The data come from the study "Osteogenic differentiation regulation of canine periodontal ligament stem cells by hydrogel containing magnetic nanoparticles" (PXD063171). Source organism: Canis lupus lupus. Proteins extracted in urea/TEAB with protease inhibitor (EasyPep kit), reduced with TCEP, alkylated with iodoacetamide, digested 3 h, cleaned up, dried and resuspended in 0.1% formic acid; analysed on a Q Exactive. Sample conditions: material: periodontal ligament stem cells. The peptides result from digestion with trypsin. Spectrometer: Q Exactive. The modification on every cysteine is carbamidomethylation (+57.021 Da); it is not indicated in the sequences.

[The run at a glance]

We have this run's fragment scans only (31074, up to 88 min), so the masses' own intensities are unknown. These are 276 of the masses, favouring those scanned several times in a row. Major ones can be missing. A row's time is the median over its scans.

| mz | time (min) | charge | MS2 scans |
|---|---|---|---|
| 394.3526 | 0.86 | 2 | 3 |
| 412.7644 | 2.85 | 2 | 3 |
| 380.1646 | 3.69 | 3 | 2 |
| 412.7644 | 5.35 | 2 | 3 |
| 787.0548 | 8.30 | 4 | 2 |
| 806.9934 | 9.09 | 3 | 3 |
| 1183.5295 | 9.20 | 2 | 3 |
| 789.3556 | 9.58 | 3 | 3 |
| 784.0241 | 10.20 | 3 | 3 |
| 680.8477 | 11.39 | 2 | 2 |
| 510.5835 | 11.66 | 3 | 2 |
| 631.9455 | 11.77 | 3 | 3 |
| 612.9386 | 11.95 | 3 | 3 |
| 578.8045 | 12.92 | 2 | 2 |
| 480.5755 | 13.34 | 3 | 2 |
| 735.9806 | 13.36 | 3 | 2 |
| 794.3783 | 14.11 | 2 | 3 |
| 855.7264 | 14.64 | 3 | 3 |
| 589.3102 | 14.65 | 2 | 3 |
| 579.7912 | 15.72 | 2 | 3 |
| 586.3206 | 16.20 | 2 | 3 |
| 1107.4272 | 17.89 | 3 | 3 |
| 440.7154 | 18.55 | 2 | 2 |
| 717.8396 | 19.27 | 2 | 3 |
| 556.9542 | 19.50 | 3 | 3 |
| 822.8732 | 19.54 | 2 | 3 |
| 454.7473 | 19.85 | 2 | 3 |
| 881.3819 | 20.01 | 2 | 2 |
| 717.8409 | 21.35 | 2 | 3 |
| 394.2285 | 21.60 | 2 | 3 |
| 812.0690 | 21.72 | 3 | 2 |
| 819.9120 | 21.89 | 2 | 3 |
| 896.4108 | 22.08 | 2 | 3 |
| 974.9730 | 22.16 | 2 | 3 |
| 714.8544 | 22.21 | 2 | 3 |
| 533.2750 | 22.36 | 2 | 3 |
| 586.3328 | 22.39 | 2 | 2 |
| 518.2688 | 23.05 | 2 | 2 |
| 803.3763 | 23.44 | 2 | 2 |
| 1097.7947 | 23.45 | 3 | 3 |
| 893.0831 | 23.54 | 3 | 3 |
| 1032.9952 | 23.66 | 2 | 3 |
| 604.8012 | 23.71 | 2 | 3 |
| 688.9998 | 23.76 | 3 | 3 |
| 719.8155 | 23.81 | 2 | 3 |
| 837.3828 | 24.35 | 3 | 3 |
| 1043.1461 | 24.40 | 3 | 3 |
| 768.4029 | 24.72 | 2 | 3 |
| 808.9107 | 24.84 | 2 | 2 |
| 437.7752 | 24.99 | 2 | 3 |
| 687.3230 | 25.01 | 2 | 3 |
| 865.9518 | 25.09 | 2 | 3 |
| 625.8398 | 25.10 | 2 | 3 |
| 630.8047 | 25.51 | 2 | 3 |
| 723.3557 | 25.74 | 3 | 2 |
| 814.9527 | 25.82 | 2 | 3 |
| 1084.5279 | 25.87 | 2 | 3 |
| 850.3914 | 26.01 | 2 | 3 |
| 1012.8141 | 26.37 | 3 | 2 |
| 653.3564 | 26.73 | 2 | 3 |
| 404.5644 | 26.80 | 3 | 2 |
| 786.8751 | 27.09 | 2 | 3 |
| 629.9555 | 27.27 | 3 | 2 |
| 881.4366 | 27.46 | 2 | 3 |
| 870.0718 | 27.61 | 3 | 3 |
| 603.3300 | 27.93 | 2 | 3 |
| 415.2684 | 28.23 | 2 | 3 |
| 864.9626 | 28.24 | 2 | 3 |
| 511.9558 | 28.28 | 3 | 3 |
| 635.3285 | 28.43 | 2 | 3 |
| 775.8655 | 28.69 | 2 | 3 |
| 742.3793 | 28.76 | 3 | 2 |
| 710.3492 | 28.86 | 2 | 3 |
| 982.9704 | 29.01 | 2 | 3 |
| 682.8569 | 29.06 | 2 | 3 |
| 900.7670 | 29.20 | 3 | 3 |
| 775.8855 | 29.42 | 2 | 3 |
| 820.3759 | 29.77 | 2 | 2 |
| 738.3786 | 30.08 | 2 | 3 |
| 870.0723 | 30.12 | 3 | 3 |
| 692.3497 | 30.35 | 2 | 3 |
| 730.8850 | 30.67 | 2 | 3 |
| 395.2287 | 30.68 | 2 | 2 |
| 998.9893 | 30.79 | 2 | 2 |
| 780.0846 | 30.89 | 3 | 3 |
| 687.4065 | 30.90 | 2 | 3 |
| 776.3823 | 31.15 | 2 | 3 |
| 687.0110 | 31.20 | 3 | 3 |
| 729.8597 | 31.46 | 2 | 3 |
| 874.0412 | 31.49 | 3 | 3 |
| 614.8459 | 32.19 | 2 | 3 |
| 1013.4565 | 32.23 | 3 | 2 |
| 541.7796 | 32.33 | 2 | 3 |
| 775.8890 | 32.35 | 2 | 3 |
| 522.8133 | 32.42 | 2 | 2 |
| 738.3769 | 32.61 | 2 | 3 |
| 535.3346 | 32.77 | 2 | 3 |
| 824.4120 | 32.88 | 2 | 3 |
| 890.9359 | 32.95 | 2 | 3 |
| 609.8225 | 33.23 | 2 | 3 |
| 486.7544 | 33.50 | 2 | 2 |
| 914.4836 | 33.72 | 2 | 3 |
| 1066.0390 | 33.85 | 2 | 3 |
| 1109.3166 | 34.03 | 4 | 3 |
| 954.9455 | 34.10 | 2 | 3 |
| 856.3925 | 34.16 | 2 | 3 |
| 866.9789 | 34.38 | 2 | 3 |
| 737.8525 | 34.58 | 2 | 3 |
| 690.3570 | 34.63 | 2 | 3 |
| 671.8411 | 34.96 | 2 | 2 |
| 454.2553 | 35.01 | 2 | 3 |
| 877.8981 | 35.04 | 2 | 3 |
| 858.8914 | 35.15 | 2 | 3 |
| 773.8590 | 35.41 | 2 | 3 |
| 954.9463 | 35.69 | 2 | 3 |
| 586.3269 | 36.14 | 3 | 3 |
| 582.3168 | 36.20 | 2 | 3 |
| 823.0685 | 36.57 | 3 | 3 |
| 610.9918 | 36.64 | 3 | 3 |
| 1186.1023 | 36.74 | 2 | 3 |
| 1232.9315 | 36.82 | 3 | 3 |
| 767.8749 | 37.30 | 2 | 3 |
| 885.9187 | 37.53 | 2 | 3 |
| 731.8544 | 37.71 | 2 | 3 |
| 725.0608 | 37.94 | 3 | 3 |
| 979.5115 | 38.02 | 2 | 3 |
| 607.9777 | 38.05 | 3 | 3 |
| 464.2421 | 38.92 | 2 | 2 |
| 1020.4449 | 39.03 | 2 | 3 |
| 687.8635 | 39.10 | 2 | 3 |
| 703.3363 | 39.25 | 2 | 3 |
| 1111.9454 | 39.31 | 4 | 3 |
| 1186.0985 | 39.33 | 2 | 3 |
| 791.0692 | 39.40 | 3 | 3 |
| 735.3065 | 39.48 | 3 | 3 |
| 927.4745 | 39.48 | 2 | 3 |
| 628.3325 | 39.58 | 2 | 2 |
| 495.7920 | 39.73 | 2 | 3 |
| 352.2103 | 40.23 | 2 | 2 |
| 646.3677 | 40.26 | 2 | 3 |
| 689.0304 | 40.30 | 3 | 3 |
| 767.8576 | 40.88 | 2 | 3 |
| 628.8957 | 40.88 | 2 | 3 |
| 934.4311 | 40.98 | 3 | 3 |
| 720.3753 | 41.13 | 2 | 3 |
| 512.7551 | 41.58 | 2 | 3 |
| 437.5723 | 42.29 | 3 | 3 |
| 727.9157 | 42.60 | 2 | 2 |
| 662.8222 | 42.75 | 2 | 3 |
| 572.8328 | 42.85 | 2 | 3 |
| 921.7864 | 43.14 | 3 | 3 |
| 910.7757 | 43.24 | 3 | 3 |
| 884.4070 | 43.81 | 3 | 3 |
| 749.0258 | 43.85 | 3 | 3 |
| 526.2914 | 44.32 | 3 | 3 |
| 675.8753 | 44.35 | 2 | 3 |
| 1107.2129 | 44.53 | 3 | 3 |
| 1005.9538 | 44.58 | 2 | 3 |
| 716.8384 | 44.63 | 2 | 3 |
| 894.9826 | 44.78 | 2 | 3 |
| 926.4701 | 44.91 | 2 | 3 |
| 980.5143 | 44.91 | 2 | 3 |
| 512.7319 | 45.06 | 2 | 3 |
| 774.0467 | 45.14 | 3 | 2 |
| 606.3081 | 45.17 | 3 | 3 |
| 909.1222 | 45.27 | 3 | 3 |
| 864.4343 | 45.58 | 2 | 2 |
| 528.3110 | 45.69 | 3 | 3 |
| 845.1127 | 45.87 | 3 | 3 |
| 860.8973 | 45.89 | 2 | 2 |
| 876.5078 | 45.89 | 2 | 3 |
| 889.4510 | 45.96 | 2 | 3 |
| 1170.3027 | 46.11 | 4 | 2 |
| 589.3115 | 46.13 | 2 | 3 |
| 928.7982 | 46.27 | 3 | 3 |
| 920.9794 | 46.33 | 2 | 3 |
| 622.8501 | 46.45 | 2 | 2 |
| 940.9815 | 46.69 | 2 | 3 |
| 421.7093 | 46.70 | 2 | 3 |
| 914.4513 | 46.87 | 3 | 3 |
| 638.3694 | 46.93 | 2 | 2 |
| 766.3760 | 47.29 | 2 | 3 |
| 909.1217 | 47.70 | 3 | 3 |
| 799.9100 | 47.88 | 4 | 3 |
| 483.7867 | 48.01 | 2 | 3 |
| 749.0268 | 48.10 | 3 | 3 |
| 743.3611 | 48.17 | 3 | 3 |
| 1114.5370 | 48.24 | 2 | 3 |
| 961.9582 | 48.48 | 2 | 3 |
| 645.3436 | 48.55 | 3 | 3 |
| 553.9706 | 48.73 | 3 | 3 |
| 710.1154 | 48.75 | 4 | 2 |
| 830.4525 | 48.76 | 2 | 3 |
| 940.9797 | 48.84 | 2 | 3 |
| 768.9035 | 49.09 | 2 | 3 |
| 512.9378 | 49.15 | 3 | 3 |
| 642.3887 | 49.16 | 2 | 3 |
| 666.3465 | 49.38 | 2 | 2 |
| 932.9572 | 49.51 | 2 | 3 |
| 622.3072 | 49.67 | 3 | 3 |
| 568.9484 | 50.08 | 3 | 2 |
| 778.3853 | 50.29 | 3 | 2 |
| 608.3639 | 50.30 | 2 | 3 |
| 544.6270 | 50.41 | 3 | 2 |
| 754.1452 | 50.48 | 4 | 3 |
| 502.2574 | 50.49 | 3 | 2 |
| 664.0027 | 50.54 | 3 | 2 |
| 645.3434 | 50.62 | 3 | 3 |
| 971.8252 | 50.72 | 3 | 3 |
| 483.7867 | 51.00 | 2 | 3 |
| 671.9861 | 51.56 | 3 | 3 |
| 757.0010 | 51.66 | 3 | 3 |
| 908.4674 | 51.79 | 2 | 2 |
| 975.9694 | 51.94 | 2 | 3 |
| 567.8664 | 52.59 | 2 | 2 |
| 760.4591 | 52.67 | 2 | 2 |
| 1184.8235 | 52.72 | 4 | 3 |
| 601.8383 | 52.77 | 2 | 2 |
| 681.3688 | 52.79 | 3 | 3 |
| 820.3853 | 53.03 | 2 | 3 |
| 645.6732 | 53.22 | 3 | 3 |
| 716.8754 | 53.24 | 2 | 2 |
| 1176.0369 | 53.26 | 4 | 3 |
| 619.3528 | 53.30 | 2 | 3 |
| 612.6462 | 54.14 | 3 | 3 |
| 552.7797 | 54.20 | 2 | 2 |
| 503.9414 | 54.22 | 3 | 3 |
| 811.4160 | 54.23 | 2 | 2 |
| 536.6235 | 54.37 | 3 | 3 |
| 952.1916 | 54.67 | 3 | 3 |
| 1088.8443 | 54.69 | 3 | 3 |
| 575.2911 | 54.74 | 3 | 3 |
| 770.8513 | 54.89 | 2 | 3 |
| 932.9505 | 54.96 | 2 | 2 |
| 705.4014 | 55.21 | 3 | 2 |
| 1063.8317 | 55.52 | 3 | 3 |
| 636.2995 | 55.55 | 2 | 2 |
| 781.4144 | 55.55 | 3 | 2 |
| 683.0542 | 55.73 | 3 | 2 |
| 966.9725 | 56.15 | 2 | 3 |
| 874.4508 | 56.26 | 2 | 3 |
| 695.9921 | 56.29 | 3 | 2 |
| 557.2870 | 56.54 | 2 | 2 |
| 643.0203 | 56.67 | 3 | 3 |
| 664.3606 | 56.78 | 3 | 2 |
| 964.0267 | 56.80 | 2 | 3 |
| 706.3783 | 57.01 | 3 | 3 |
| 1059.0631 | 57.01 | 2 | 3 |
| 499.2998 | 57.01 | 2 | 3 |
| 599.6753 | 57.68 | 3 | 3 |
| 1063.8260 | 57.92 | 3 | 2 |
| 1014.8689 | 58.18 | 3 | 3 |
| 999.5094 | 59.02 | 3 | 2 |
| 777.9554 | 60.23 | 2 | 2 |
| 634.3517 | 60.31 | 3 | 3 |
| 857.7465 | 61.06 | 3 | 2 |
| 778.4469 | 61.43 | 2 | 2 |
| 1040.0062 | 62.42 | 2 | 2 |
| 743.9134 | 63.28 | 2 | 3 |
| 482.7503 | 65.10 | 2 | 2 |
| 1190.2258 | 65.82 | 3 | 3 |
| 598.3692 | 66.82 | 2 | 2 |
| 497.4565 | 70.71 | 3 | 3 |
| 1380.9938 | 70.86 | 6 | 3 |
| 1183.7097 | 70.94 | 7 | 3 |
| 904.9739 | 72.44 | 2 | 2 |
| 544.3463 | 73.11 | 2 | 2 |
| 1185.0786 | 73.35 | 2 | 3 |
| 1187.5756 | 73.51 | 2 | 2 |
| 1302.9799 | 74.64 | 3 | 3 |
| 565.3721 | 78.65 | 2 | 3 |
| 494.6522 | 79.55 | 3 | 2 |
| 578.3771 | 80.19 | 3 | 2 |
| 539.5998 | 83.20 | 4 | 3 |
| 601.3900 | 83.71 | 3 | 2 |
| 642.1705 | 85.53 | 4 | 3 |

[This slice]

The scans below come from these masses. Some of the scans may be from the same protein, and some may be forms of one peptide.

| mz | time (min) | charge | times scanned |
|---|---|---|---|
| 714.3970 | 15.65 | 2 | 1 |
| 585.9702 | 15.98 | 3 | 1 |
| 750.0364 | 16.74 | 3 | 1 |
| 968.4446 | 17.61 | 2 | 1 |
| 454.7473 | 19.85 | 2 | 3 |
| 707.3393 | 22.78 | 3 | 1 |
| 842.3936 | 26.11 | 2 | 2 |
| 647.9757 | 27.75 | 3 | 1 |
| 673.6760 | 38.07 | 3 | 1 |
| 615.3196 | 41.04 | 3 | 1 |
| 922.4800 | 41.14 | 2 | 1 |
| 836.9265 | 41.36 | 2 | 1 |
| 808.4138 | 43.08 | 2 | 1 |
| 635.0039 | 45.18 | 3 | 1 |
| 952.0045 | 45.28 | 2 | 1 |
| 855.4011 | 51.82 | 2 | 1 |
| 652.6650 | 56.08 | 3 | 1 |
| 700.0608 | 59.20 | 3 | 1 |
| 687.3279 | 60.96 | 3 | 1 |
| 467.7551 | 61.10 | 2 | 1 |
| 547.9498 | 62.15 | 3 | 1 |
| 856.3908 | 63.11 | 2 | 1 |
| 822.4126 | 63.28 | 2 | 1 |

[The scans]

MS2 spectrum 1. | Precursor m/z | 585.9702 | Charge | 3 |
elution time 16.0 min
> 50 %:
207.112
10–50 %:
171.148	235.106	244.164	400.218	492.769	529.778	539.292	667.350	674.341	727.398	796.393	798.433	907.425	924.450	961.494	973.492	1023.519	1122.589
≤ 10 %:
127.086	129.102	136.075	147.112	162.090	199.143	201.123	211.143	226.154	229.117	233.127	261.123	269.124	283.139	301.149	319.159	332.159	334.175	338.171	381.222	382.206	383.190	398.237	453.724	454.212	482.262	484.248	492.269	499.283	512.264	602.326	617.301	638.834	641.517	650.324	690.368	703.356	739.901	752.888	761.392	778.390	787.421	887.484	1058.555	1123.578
Assignments: 147.112 y1 | 244.164 y2 | 381.222 y3 | 539.292 y5 | 667.350 y6 | 796.393 y7 | 924.450 y8 | 1023.519 y9 | 512.264 y9++ | 1122.589 y10 | 235.106 b2 | 334.175 b3 | 129.102 y1-H2O | 226.154 y2-H2O | 233.127 y4-NH3++ | 650.324 y6-NH3 | 907.425 y8-NH3 | 453.724 y8-H2O++ | 454.212 y8-NH3++ | 638.834 y11-NH3++ | 703.356 y12-NH3++ | 752.888 y13-NH3++ | 207.112 a2 | 171.148 int VV-CO | 199.143 int VV | 201.123 int VE-CO | 229.117 int VE | 283.139 int EK[+43.0058]-H2O | 301.149 int EK[+43.0058] | 382.206 int VEK[+43.0058]-H2O | 400.218 int VEK[+43.0058] | 499.283 int VEK[+43.0058]V
Peptide candidates:
  SFVEK[+43.0058]VVQEQGTHPK [0.85]
From: Myosin-9 (MYH9, Q258K2)

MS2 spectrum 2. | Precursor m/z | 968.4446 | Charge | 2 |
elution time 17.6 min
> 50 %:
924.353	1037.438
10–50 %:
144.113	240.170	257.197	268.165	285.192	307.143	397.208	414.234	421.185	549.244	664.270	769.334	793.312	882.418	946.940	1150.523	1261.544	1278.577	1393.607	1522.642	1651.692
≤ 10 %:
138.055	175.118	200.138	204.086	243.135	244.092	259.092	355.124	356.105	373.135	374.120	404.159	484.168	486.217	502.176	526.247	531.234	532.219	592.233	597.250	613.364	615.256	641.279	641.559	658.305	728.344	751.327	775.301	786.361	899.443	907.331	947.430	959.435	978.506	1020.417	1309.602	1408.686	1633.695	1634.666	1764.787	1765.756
Assignments: 307.143 y2 | 421.185 y3 | 549.244 y4 | 664.270 y5 | 793.312 y6 | 924.353 y7 | 1037.438 y8 | 1150.523 y9 | 1278.577 y10 | 1393.607 y11 | 1522.642 y12 | 1651.692 y13 | 1764.787 y14 | 285.192 b2 | 414.234 b3 | 658.305 b5 | 786.361 b6 | 899.443 b7 | 404.159 y3-NH3 | 531.234 y4-H2O | 532.219 y4-NH3 | 775.301 y6-H2O | 907.331 y7-NH3 | 1020.417 y8-NH3 | 1261.544 y10-NH3 | 1634.666 y13-NH3 | 268.165 b2-NH3 | 397.208 b3-NH3 | 526.247 b4-NH3 | 641.279 b5-NH3 | 769.334 b6-NH3 | 882.418 b7-NH3 | 144.113 a1 | 257.197 a2 | 959.435 prec-H2O++ | 243.135 int LE | 244.092 int DQ | 259.092 int EE | 355.124 int EDQ-H2O | 356.105 int EED-H2O | 373.135 int EDQ | 374.120 int EED | 486.217 int EDQI | 502.176 int EEDQ
Peptide candidates:
  K[+43.0058]LEEDQIIMEDQNCK [0.70]
  [+43.0058]-KLEEDQIIMEDQNCK [0.20]
Same sequence; the site is what is uncertain.
From: Myosin-9 (MYH9, Q258K2)

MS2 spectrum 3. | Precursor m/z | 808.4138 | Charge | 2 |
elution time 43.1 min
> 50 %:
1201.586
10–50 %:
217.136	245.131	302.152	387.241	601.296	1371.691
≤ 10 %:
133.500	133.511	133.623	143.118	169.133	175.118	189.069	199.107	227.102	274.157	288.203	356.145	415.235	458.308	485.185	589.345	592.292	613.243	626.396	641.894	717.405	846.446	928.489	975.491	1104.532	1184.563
Assignments: 175.118 y1 | 288.203 y2 | 458.308 y4 | 589.345 y5 | 717.405 y6 | 846.446 y7 | 975.491 y8 | 1104.532 y9 | 1201.586 y10 | 601.296 y10++ | 1371.691 y12 | 245.131 b2 | 302.152 b3 | 415.235 b4 | 1184.563 y10-NH3 | 592.292 y10-H2O++ | 217.136 a2 | 274.157 a3 | 387.241 a4 | 189.069 int MG | 199.107 int PE-CO | 227.102 int PE | 356.145 int PEE | 485.185 int PEEE | 613.243 int PEEEQ
Peptide candidates:
  IMGIPEEEQMGLLR [0.99]
From: Myosin-9 (MYH9, Q258K2)

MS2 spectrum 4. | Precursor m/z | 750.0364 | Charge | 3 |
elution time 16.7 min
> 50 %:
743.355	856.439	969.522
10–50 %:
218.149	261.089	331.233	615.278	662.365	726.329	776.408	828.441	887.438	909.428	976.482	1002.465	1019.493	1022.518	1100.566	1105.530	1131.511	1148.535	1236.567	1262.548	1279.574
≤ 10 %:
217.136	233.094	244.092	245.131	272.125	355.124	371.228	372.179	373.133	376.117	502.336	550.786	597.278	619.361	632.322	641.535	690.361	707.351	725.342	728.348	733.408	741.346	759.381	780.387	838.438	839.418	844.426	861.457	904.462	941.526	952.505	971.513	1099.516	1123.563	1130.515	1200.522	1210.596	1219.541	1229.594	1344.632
Assignments: 218.149 y2 | 331.233 y3 | 502.336 y4 | 662.365 y5 | 776.408 y6 | 904.462 y7 | 1019.493 y8 | 1148.535 y9 | 1279.574 y10 | 371.228 b3 | 743.355 b6 | 372.179 b6++ | 856.439 b7 | 969.522 b8 | 1100.566 b9 | 550.786 b9++ | 1344.632 b11 | 759.381 y6-NH3 | 887.438 y7-NH3 | 1002.465 y8-NH3 | 1130.515 y9-H2O | 1131.511 y9-NH3 | 1262.548 y10-NH3 | 725.342 b6-H2O | 726.329 b6-NH3 | 839.418 b7-NH3 | 952.505 b8-NH3 | 828.441 a7 | 941.526 a8 | 217.136 int IM-CO | 233.094 int ME-CO | 244.092 int DQ | 245.131 int IM | 261.089 int ME | 355.124 int EDQ-H2O | 373.133 int EDQ | 376.117 int MED
Peptide candidates:
  KLEEDQIIMEDQNCK[+43.0058]LAK [0.90]
From: Myosin-9 (MYH9, Q258K2)

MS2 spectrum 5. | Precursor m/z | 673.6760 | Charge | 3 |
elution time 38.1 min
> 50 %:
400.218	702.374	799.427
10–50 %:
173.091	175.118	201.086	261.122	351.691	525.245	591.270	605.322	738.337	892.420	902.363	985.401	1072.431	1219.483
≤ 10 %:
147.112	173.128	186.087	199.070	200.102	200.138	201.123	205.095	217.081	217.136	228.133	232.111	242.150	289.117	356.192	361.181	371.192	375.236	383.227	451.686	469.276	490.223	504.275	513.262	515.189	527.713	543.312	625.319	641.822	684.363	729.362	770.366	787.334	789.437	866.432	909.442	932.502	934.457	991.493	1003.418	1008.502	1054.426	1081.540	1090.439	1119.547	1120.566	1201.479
Assignments: 175.118 y1 | 361.181 y3 | 490.223 y4 | 591.270 y5 | 738.337 y6 | 909.442 y7 | 1008.502 y8 | 625.319 y10++ | 201.086 b2 | 513.262 b5 | 770.366 b7 | 892.420 y7-NH3 | 991.493 y8-NH3 | 1119.547 y9-NH3 | 866.432 b8-NH3 | 173.091 a2 | 371.192 int LQE
Peptide candidates:
  AEAQLQELQVK[+43.0058]FTEGER [0.85]
From: Myosin-9 (MYH9, Q258K2)

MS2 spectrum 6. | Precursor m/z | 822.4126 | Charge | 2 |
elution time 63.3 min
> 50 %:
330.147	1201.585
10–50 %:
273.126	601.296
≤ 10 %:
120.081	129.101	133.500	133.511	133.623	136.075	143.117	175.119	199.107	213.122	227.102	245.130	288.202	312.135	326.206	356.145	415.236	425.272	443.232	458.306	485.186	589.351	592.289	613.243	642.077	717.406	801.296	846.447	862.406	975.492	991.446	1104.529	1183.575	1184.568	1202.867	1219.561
Compared with scan 3, this peptide measures about 28.00 Da heavier. Recurring here: that scan's y4, y5, y6, y7, y8, y9, y10 and y10++. Moved by the same mass: scan 3's b2 to 273.126, b3 to 330.147, b4 to 443.232.
Assignments: 175.119 y1 | 288.202 y2 | 458.306 y4 | 589.351 y5 | 717.406 y6 | 846.447 y7 | 975.492 y8 | 1104.529 y9 | 1201.585 y10 | 601.296 y10++ | 273.126 b2 | 330.147 b3 | 443.232 b4 | 1183.575 y10-H2O | 1184.568 y10-NH3 | 592.289 y10-H2O++ | 312.135 b3-H2O | 245.130 a2 | 415.236 a4 | 199.107 int PE-CO | 227.102 int PE | 356.145 int PEE | 485.186 int PEEE | 613.243 int PEEEQ
Peptide candidates:
  [+27.9949]-IMGIPEEEQMGLLR [0.85]
From: Myosin-9 (MYH9, Q258K2)

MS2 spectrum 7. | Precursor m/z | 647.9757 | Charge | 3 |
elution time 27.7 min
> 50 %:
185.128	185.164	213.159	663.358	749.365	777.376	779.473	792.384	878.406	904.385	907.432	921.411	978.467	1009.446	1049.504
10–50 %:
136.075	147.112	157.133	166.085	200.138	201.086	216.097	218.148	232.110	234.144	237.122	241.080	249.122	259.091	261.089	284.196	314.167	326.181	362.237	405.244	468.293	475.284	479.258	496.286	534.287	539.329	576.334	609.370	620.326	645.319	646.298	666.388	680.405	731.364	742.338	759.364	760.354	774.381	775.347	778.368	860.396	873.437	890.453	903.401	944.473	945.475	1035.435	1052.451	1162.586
Assignments: 147.112 y1 | 234.144 y2 | 405.244 y3 | 534.287 y4 | 921.411 y7 | 1052.451 y8 | 185.128 b2 | 314.167 b3 | 777.376 b7 | 890.453 b8 | 646.298 y5-NH3 | 775.347 y6-NH3 | 903.401 y7-H2O | 904.385 y7-NH3 | 1035.435 y8-NH3 | 645.319 b6-H2O | 759.364 b7-H2O | 760.354 b7-NH3 | 873.437 b8-NH3 | 157.133 a2
Peptide candidates:
  IAEFTTNLMEEEEK[+43.0058]SK [0.90]
From: Myosin-9 (MYH9, Q258K2)

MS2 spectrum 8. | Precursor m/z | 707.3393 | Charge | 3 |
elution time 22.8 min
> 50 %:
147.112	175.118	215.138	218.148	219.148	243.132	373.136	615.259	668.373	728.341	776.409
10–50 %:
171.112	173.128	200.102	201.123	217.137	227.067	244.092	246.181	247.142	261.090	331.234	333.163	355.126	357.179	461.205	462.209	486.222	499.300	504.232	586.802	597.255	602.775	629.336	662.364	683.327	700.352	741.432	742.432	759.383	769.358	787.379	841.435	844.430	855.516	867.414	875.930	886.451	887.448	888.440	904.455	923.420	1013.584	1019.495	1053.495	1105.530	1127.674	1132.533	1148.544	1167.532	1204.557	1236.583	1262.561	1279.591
Against scan 4, this peptide measures about 128.09 Da lighter. Shared peaks include scan 4's y2, y3, y5, y6, y7, y8, y9 and y10. Shifted by that mass: scan 4's b3 to 243.132 (b2 here), b6 to 615.259 (b5 here), b7 to 728.341 (b6 here), b8 to 841.435 (b7 here).
Assignments: 147.112 y1 | 218.148 y2 | 331.234 y3 | 662.364 y5 | 776.409 y6 | 904.455 y7 | 1019.495 y8 | 1148.544 y9 | 1279.591 y10 | 243.132 b2 | 615.259 b5 | 728.341 b6 | 841.435 b7 | 201.123 y2-NH3 | 759.383 y6-NH3 | 887.448 y7-NH3 | 1262.561 y10-NH3 | 597.255 b5-H2O | 215.138 a2 | 700.352 a6 | 355.126 int EDQ-H2O | 357.179 int DQI | 373.136 int EDQ | 486.222 int EDQI
Peptide candidates:
  LEEDQIIMEDQNCK[+43.0058]LAK [0.90]
From: Myosin-9 (MYH9, Q258K2)

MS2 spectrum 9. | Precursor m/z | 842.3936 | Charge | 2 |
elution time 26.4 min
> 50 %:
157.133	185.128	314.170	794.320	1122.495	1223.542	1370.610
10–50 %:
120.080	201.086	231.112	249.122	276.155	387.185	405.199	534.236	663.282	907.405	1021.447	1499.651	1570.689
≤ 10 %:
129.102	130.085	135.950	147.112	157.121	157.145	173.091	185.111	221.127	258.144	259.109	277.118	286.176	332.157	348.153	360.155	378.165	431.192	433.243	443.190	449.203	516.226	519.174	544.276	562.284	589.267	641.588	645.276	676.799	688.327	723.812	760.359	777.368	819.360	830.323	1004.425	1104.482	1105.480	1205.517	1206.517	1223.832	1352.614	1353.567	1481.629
Against scan 7, the neutral mass is about 258.13 Da lighter. Shared peaks include scan 7's b2, b3, b7 and y1. Moved by the same mass: scan 7's y4 to 276.155 (y2 here), y7 to 663.282 (y5 here), y8 to 794.320 (y6 here).
Assignments: 147.112 y1 | 276.155 y2 | 405.199 y3 | 534.236 y4 | 663.282 y5 | 794.320 y6 | 907.405 y7 | 1021.447 y8 | 1122.495 y9 | 1223.542 y10 | 1370.610 y11 | 1499.651 y12 | 1570.689 y13 | 185.128 b2 | 314.170 b3 | 562.284 b5 | 777.368 b7 | 129.102 y1-H2O | 130.085 y1-NH3 | 258.144 y2-H2O | 387.185 y3-H2O | 516.226 y4-H2O | 645.276 y5-H2O | 1004.425 y8-NH3 | 1104.482 y9-H2O | 1206.517 y10-NH3 | 676.799 y11-H2O++ | 1481.629 y12-H2O | 544.276 b5-H2O | 157.133 a2 | 286.176 a3 | 173.091 int AE-CO | 201.086 int AE | 221.127 int FT-CO | 231.112 int FT-H2O | 249.122 int FT | 259.109 int EF-H2O | 277.118 int EF | 348.153 int AEF | 360.155 int EFT-H2O | 378.165 int EFT | 449.203 int AEFT | 519.174 int MEEE | 120.080 Imm-F
Peptide candidates:
  IAEFTTNLMEEEEK [0.99]
From: Myosin-9 (MYH9, Q258K2)

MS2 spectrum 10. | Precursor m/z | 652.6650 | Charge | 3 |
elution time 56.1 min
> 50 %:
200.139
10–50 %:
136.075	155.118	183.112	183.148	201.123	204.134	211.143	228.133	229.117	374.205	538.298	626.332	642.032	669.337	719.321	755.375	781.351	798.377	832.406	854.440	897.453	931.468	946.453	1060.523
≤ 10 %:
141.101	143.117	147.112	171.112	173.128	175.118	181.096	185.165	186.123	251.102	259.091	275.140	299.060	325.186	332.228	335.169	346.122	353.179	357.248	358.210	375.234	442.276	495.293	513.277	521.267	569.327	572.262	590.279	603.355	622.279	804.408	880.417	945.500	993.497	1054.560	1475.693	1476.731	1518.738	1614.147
Assignments: 147.112 y1 | 204.134 y2 | 375.234 y3 | 538.298 y4 | 669.337 y5 | 335.169 y5++ | 798.377 y6 | 897.453 y7 | 1518.738 y12 | 228.133 b2 | 325.186 b3 | 946.453 b8 | 186.123 y2-H2O | 358.210 y3-NH3 | 521.267 y4-NH3 | 781.351 y6-NH3 | 880.417 y7-NH3 | 993.497 y8-NH3 | 200.139 a2 | 183.148 int LP-CO | 201.123 int VE-CO | 211.143 int LP | 229.117 int VE | 251.102 int YS | 259.091 int EE | 346.122 int SEE | 374.205 int PIY | 590.279 int PIYSE | 719.321 int PIYSEE | 136.075 Imm-Y
Peptide candidates:
  NLPIYSEEIVEMYK[+43.0058]GK [0.90]
From: Myosin-9 (MYH9, Q258K2)

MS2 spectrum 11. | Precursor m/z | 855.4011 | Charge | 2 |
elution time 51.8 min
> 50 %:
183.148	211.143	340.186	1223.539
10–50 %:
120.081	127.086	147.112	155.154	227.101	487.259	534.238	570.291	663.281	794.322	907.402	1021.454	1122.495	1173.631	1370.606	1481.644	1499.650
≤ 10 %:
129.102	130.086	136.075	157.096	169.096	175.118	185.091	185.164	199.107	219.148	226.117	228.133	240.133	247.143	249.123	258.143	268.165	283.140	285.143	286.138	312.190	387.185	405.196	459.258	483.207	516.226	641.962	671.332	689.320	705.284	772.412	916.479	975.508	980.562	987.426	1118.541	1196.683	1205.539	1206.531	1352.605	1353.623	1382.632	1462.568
Compared with scan 9, this peptide measures about 26.02 Da heavier. Recurring here: scan 9's y5, y6, y7, y8, y9, y10, y11 and y12. Shifted by that mass: that scan's b2 to 211.143, b3 to 340.186.
Assignments: 147.112 y1 | 405.196 y3 | 534.238 y4 | 663.281 y5 | 794.322 y6 | 907.402 y7 | 1021.454 y8 | 1122.495 y9 | 1223.539 y10 | 1370.606 y11 | 1499.650 y12 | 211.143 b2 | 340.186 b3 | 487.259 b4 | 916.479 b8 | 129.102 y1-H2O | 130.086 y1-NH3 | 258.143 y2-H2O | 387.185 y3-H2O | 516.226 y4-H2O | 1205.539 y10-H2O | 1352.605 y11-H2O | 1481.644 y12-H2O | 570.291 b5-H2O | 671.332 b6-H2O | 183.148 a2 | 312.190 a3 | 459.258 a4 | 228.133 int NL | 249.123 int FT | 120.081 Imm-F
Peptide candidates:
  [+26.0157]-IAEFTTNLMEEEEK [0.75]
From: Myosin-9 (MYH9, Q258K2), if the peptide is right

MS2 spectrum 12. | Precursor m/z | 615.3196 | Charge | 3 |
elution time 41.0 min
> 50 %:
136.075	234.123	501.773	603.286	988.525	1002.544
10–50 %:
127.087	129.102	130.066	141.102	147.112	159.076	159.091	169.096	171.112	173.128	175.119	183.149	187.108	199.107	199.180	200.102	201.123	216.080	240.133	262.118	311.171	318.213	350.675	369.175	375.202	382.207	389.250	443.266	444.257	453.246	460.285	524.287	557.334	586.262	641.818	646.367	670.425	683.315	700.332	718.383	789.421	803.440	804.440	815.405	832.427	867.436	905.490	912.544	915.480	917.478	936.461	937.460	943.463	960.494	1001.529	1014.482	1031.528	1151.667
Assignments: 147.112 y1 | 318.213 y2 | 389.250 y3 | 460.285 y4 | 646.367 y5 | 832.427 y7 | 960.494 y8 | 1031.528 y9 | 262.118 b2 | 375.202 b3 | 603.286 b5 | 700.332 b6 | 129.102 y1-H2O | 443.266 y4-NH3 | 815.405 y7-NH3 | 943.463 y8-NH3 | 586.262 b5-NH3 | 683.315 b6-NH3 | 867.436 b8-NH3 | 234.123 a2 | 159.091 Imm-W
Peptide candidates:
  NFINNPLAQADWAAK[+43.0058]K [0.90]
From: Myosin-9 (MYH9, Q258K2)

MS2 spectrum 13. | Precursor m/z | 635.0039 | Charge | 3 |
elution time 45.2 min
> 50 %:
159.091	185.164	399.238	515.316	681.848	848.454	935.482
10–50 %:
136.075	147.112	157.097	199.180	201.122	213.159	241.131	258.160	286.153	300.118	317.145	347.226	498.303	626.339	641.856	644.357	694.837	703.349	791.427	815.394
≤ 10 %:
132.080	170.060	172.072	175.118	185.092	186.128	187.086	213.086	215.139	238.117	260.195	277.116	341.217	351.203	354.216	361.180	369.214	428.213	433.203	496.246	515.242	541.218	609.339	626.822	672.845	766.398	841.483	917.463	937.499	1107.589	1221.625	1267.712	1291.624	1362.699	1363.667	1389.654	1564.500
Assignments: 147.112 y1 | 260.195 y2 | 347.226 y3 | 515.316 y5 | 258.160 y5++ | 644.357 y6 | 791.427 y7 | 848.454 y8 | 935.482 y9 | 703.349 y13++ | 213.159 b2 | 399.238 b3 | 498.303 b4 | 694.837 b12++ | 201.122 y4-NH3++ | 626.339 y6-H2O | 917.463 y9-H2O | 1291.624 y12-NH3 | 185.164 a2 | 157.097 int PS-CO | 185.092 int PS | 277.116 int FE | 286.153 int VW | 300.118 int PSD | 369.214 int PASL | 159.091 Imm-W
Peptide candidates:
  LVWVPSDK[+43.0058]SGFEPASLK [0.90]
From: Myosin-9 (MYH9, Q258K2)

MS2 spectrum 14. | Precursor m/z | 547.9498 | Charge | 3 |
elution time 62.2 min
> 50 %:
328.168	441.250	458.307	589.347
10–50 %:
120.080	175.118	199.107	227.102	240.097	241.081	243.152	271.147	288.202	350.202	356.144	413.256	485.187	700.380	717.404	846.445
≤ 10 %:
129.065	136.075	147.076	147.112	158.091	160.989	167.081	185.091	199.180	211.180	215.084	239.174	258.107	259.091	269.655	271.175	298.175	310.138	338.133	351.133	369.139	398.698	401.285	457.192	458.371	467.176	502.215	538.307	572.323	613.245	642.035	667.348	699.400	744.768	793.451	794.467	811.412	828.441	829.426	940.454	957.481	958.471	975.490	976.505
Relative to scan 3, the neutral mass is about 26.01 Da heavier. Shared peaks include that scan's y1, y2, y4, y5, y6, y7 and y8. Moved by the same mass: scan 3's b2 to 271.147, b3 to 328.168, b4 to 441.250.
Assignments: 175.118 y1 | 288.202 y2 | 401.285 y3 | 458.307 y4 | 589.347 y5 | 717.404 y6 | 846.445 y7 | 975.490 y8 | 271.147 b2 | 328.168 b3 | 441.250 b4 | 538.307 b5 | 667.348 b6 | 158.091 y1-NH3 | 271.175 y2-NH3 | 572.323 y5-NH3 | 700.380 y6-NH3 | 828.441 y7-H2O | 829.426 y7-NH3 | 957.481 y8-H2O | 958.471 y8-NH3 | 243.152 a2 | 413.256 a4 | 199.107 int PE-CO | 227.102 int PE | 240.097 int EQ-H2O | 241.081 int EE-H2O | 258.107 int EQ | 259.091 int EE | 338.133 int PEE-H2O | 356.144 int PEE | 485.187 int PEEE | 613.245 int PEEEQ
Peptide candidates:
  [+26.0157]-IMGIPEEEQMGLLR [0.90]
From: Myosin-9 (MYH9, Q258K2)

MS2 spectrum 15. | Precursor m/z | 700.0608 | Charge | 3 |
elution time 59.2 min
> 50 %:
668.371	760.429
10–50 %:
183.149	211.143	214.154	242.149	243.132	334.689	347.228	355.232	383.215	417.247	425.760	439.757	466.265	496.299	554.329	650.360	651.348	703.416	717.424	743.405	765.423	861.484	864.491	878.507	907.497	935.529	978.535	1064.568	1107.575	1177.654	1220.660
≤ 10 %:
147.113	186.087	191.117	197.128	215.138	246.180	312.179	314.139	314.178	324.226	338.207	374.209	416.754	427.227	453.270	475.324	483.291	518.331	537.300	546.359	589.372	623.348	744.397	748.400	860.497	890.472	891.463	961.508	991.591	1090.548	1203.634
Assignments: 147.113 y1 | 246.180 y2 | 347.228 y3 | 518.331 y4 | 760.429 y7 | 907.497 y8 | 978.535 y9 | 1107.575 y10 | 1220.660 y11 | 242.149 b2 | 355.232 b3 | 483.291 b4 | 554.329 b5 | 668.371 b6 | 765.423 b7 | 878.507 b8 | 991.591 b9 | 743.405 y7-NH3 | 890.472 y8-NH3 | 961.508 y9-NH3 | 1090.548 y10-NH3 | 1203.634 y11-NH3 | 338.207 b3-NH3 | 466.265 b4-NH3 | 537.300 b5-NH3 | 650.360 b6-H2O | 651.348 b6-NH3 | 748.400 b7-NH3 | 860.497 b8-H2O | 861.484 b8-NH3 | 214.154 a2 | 183.149 int PI-CO | 186.087 int AN | 211.143 int PI | 215.138 int LE-CO | 243.132 int LE | 324.226 int PIL | 427.227 int LQAN | 453.270 int PILE
Peptide candidates:
  QLLQANPILEAFGNAK[+43.0058]TVK [0.90]
From: Myosin-9 (MYH9, Q258K2)

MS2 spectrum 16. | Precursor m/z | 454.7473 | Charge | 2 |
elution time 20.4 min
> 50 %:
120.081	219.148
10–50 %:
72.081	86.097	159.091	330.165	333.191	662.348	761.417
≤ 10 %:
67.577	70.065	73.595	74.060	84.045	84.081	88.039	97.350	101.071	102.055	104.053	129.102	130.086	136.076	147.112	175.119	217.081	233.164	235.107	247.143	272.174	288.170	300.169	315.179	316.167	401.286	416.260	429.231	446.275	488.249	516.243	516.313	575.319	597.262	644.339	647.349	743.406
Assignments: 147.112 y1 | 333.191 y2 | 446.275 y3 | 575.319 y4 | 662.348 y5 | 761.417 y6 | 247.143 b2 | 129.102 y1-H2O | 130.086 y1-NH3 | 315.179 y2-H2O | 644.339 y5-H2O | 743.406 y6-H2O | 316.167 b3-H2O | 219.148 a2 | 217.081 int SE | 272.174 int LW-CO | 300.169 int LW | 330.165 int SEL | 429.231 int VSEL | 516.243 int SELW | 72.081 Imm-V | 84.045 Imm-E-H2O | 84.081 Imm-K-NH3 | 86.097 Imm-L/I | 102.055 Imm-E | 120.081 Imm-F | 159.091 Imm-W
Peptide candidates:
  FVSELWK [0.99]
From: Myosin-9 (MYH9, Q258K2)

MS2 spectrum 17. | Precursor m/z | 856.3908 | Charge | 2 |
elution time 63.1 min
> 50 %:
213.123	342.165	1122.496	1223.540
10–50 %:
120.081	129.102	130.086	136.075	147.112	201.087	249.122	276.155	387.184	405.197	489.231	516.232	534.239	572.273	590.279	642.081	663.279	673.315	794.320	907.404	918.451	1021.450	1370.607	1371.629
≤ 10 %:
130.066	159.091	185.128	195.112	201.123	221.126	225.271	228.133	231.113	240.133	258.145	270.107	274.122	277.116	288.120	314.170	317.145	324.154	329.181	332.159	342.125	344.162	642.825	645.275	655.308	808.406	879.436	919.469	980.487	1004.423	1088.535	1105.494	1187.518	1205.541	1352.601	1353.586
Relative to scan 9, the neutral mass is about 27.99 Da heavier. Recurring here: that scan's y4, y5, y6, y7, y8, y9, y10 and y11. Shifted by that mass: that scan's b2 to 213.123, b3 to 342.165, b5 to 590.279.
Assignments: 147.112 y1 | 276.155 y2 | 405.197 y3 | 534.239 y4 | 663.279 y5 | 794.320 y6 | 907.404 y7 | 1021.450 y8 | 1122.496 y9 | 1223.540 y10 | 1370.607 y11 | 213.123 b2 | 342.165 b3 | 489.231 b4 | 590.279 b5 | 918.451 b8 | 129.102 y1-H2O | 130.086 y1-NH3 | 258.145 y2-H2O | 387.184 y3-H2O | 516.232 y4-H2O | 645.275 y5-H2O | 1004.423 y8-NH3 | 1205.541 y10-H2O | 1352.601 y11-H2O | 1353.586 y11-NH3 | 195.112 b2-H2O | 324.154 b3-H2O | 572.273 b5-H2O | 673.315 b6-H2O | 185.128 a2 | 314.170 a3 | 201.087 int AE | 221.126 int FT-CO | 228.133 int NL | 231.113 int FT-H2O | 249.122 int FT | 277.116 int EF | 317.145 int TTN | 329.181 int TNL | 120.081 Imm-F
Peptide candidates:
  [+27.9949]-IAEFTTNLMEEEEK [0.85]
From: Myosin-9 (MYH9, Q258K2)

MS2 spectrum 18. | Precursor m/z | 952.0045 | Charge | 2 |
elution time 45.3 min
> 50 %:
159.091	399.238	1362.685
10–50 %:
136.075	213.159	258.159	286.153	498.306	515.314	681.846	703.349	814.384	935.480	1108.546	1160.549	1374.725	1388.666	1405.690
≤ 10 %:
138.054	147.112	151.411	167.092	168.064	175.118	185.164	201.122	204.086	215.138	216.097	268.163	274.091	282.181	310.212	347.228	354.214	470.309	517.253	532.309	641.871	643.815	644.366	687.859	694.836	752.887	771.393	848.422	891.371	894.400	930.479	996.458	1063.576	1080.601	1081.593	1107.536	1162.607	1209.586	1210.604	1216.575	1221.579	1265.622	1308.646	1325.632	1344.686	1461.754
Same neutral mass and time as scan 13, whose b4, b12++, y3, y5, y5++, y6, y9 and y13++ are here too. So it is probably the same peptide, although on its own this scan gives no match.
Assignments: none
Peptide candidates: no peptide assigned

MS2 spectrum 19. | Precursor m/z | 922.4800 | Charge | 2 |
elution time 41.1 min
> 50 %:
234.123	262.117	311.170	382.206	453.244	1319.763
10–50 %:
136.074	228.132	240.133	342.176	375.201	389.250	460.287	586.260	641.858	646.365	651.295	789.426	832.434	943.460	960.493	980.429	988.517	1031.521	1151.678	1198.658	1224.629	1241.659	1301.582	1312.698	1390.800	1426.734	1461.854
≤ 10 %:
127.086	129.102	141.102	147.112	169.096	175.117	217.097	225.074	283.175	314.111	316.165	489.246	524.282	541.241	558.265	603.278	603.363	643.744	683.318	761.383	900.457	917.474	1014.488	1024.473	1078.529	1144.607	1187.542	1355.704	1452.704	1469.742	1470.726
The same neutral mass as scan 12, in a different charge state and at about the same time. Recurring here: that scan's b3, y1, y3, y4, y5, y7, y8 and y9.
Assignments: 147.112 y1 | 389.250 y3 | 460.287 y4 | 646.365 y5 | 761.383 y6 | 832.434 y7 | 960.493 y8 | 1031.521 y9 | 1144.607 y10 | 1241.659 y11 | 1355.704 y12 | 1469.742 y13 | 262.117 b2 | 375.201 b3 | 489.246 b4 | 129.102 y1-H2O | 943.460 y8-NH3 | 1014.488 y9-NH3 | 1224.629 y11-NH3 | 1452.704 y13-NH3 | 586.260 b5-NH3 | 683.318 b6-NH3 | 234.123 a2 | 342.176 int INN
Peptide candidates:
  NFINNPLAQADWAAK[+43.0058]K [0.90]
From: Myosin-9 (MYH9, Q258K2)

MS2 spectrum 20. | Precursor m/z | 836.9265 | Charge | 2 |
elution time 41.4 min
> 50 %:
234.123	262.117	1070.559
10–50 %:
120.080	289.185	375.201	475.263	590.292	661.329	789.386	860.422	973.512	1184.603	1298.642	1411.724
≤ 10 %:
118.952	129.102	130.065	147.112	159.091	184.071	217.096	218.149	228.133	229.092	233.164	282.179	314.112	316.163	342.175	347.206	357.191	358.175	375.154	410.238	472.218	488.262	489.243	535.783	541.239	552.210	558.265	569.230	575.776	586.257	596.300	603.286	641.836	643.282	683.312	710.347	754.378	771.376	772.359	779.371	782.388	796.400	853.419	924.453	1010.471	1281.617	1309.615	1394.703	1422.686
Relative to scan 12, the neutral mass is about 171.10 Da lighter. Recurring here: scan 12's b2, b3, b5 and y1. Shifted by that mass: scan 12's y3 to 218.149 (y2 here), y4 to 289.185 (y3 here), y5 to 475.263 (y4 here), y7 to 661.329 (y6 here), y8 to 789.386 (y7 here).
Assignments: 147.112 y1 | 218.149 y2 | 289.185 y3 | 475.263 y4 | 590.292 y5 | 661.329 y6 | 789.386 y7 | 860.422 y8 | 973.512 y9 | 1070.559 y10 | 535.783 y10++ | 1184.603 y11 | 1298.642 y12 | 1411.724 y13 | 262.117 b2 | 375.201 b3 | 489.243 b4 | 603.286 b5 | 129.102 y1-H2O | 771.376 y7-H2O | 772.359 y7-NH3 | 1281.617 y12-NH3 | 1394.703 y13-NH3 | 357.191 b3-H2O | 358.175 b3-NH3 | 472.218 b4-NH3 | 586.257 b5-NH3 | 683.312 b6-NH3 | 796.400 b7-NH3 | 234.123 a2 | 347.206 a3 | 228.133 int IN | 229.092 int NN | 282.179 int PLA | 342.175 int INN | 410.238 int PLAQ | 596.300 int PLAQAD | 120.080 Imm-F | 159.091 Imm-W
Peptide candidates:
  NFINNPLAQADWAAK [0.99]
From: Myosin-9 (MYH9, Q258K2)

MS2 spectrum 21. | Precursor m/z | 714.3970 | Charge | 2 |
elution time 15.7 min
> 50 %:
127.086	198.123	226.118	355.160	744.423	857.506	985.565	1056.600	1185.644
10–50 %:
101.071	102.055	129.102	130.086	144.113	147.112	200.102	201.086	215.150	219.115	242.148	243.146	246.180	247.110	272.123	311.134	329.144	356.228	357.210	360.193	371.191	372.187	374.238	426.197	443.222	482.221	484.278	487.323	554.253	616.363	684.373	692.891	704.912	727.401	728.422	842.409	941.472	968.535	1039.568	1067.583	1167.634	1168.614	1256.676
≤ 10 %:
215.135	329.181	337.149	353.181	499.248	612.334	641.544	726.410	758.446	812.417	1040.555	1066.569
Assignments: 147.112 y1 | 246.180 y2 | 374.238 y3 | 487.323 y4 | 616.363 y5 | 744.423 y6 | 857.506 y7 | 985.565 y8 | 1056.600 y9 | 1185.644 y10 | 1256.676 y11 | 243.146 b2 | 372.187 b3 | 443.222 b4 | 684.373 b6 | 812.417 b7 | 941.472 b8 | 129.102 y1-H2O | 130.086 y1-NH3 | 356.228 y3-H2O | 357.210 y3-NH3 | 726.410 y6-H2O | 727.401 y6-NH3 | 968.535 y8-NH3 | 484.278 y8-H2O++ | 1039.568 y9-NH3 | 1167.634 y10-H2O | 1168.614 y10-NH3 | 226.118 b2-NH3 | 355.160 b3-NH3 | 426.197 b4-NH3 | 554.253 b5-NH3 | 144.113 a1 | 215.150 a2 | 200.102 int AQ | 201.086 int AE | 242.148 int QL | 272.123 int AEA | 311.134 int EAQ-H2O | 329.144 int EAQ | 353.181 int LQE-H2O | 371.191 int LQE | 499.248 int QLQE | 101.071 Imm-Q | 102.055 Imm-E
Peptide candidates:
  K[+43.0058]AEAQLQELQVK [0.90]
From: Myosin-9 (MYH9, Q258K2)

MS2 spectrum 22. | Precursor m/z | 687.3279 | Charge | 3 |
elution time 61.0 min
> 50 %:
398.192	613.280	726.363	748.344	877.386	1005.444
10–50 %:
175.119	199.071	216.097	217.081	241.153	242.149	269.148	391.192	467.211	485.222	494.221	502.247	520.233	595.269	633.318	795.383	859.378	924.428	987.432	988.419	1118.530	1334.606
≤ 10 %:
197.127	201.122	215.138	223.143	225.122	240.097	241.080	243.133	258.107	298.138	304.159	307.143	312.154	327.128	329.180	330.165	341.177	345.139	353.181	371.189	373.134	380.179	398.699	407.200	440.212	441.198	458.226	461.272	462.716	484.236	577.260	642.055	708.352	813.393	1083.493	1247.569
Assignments: 175.119 y1 | 304.159 y2 | 391.192 y3 | 520.233 y4 | 633.318 y5 | 748.344 y6 | 877.386 y7 | 1005.444 y8 | 1118.530 y9 | 1247.569 y10 | 1334.606 y11 | 269.148 b2 | 398.192 b3 | 485.222 b4 | 613.280 b5 | 726.363 b6 | 813.393 b7 | 859.378 y7-H2O | 987.432 y8-H2O | 988.419 y8-NH3 | 494.221 y8-H2O++ | 380.179 b3-H2O | 467.211 b4-H2O | 595.269 b5-H2O | 708.352 b6-H2O | 795.383 b7-H2O | 924.428 b8-H2O | 241.153 a2 | 199.071 int ES-H2O | 201.122 int IS | 215.138 int LE-CO | 216.097 int SQ | 217.081 int ES | 225.122 int LE-H2O | 240.097 int QE-H2O | 242.149 int QI | 243.133 int LE | 258.107 int QE | 312.154 int LES-H2O | 327.128 int ESQ-H2O | 329.180 int SQI | 330.165 int LES | 345.139 int ESQ | 353.181 int ELQ-H2O | 371.189 int ELQ | 373.134 int QED | 458.226 int LESQ
Peptide candidates:
  [+26.0157]-ELESQISELQEDLESER [0.85]
From: Myosin-9 (MYH9, Q258K2)

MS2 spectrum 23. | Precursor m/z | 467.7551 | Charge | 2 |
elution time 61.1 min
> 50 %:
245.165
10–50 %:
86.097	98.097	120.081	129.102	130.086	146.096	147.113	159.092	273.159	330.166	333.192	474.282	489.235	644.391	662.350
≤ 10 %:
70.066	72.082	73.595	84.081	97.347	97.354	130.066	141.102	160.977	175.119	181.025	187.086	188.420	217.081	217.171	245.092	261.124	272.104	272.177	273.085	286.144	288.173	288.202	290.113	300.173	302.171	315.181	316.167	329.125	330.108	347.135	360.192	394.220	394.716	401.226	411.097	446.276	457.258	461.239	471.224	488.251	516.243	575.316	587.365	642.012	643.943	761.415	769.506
Against scan 16, this peptide measures about 26.02 Da heavier. Recurring here: scan 16's y1, y2, y3, y4, y5 and y6. Moved by the same mass: scan 16's b2 to 273.159.
Assignments: 147.113 y1 | 333.192 y2 | 446.276 y3 | 575.316 y4 | 662.350 y5 | 761.415 y6 | 273.159 b2 | 360.192 b3 | 489.235 b4 | 129.102 y1-H2O | 130.086 y1-NH3 | 315.181 y2-H2O | 316.167 y2-NH3 | 471.224 b4-H2O | 146.096 a1 | 245.165 a2 | 461.239 a4 | 217.081 int SE | 272.177 int LW-CO | 300.173 int LW | 330.166 int SEL | 516.243 int SELW | 72.082 Imm-V | 84.081 Imm-K-NH3 | 86.097 Imm-L/I | 120.081 Imm-F | 159.092 Imm-W
Peptide candidates:
  [+26.0157]-FVSELWK [0.90]
From: Myosin-9 (MYH9, Q258K2)

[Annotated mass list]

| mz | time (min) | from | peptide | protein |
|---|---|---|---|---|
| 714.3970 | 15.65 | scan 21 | K[+43.0058]AEAQLQELQVK | MYH9 |
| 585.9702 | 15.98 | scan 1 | SFVEK[+43.0058]VVQEQGTHPK | MYH9 |
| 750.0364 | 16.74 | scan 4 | KLEEDQIIMEDQNCK[+43.0058]LAK | MYH9 |
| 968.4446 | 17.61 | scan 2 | K[+43.0058]LEEDQIIMEDQNCK (site uncertain) | MYH9 |
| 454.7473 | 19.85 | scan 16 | FVSELWK | MYH9 |
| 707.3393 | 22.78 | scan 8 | LEEDQIIMEDQNCK[+43.0058]LAK | MYH9 |
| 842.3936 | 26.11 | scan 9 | IAEFTTNLMEEEEK | MYH9 |
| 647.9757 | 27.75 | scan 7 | IAEFTTNLMEEEEK[+43.0058]SK | MYH9 |
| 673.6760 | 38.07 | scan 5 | AEAQLQELQVK[+43.0058]FTEGER | MYH9 |
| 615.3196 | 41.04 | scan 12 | NFINNPLAQADWAAK[+43.0058]K | MYH9 |
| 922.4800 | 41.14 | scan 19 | NFINNPLAQADWAAK[+43.0058]K | MYH9 |
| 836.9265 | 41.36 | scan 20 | NFINNPLAQADWAAK | MYH9 |
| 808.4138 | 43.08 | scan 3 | IMGIPEEEQMGLLR | MYH9 |
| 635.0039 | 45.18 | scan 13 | LVWVPSDK[+43.0058]SGFEPASLK | MYH9 |
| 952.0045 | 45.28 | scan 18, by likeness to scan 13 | LVWVPSDK[+43.0058]SGFEPASLK | MYH9 |
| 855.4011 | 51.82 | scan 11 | [+26.0157]-IAEFTTNLMEEEEK (uncertain) | MYH9, if the peptide is right |
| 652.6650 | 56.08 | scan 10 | NLPIYSEEIVEMYK[+43.0058]GK | MYH9 |
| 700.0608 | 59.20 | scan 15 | QLLQANPILEAFGNAK[+43.0058]TVK | MYH9 |
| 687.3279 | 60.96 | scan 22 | [+26.0157]-ELESQISELQEDLESER | MYH9 |
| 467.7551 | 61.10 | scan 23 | [+26.0157]-FVSELWK | MYH9 |
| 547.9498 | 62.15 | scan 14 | [+26.0157]-IMGIPEEEQMGLLR | MYH9 |
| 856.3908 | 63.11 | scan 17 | [+27.9949]-IAEFTTNLMEEEEK | MYH9 |
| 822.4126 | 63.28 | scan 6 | [+27.9949]-IMGIPEEEQMGLLR | MYH9 |

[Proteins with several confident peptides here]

- Scans 1, 2, 3, 4, 5, 6, 7, 8, 9, 10, 12, 13, 14, 15, 16, 17, 19, 20, 21, 22 and 23: 16 peptides of Myosin-9 (MYH9, Q258K2). These scans cover residues 15-47, 126-141, 210-228, 328-341, 541-555, 607-613, 975-992, 1001-1016, 1108-1124 and 1249-1266 of its 1960 residues. Scan 11 may belong here too.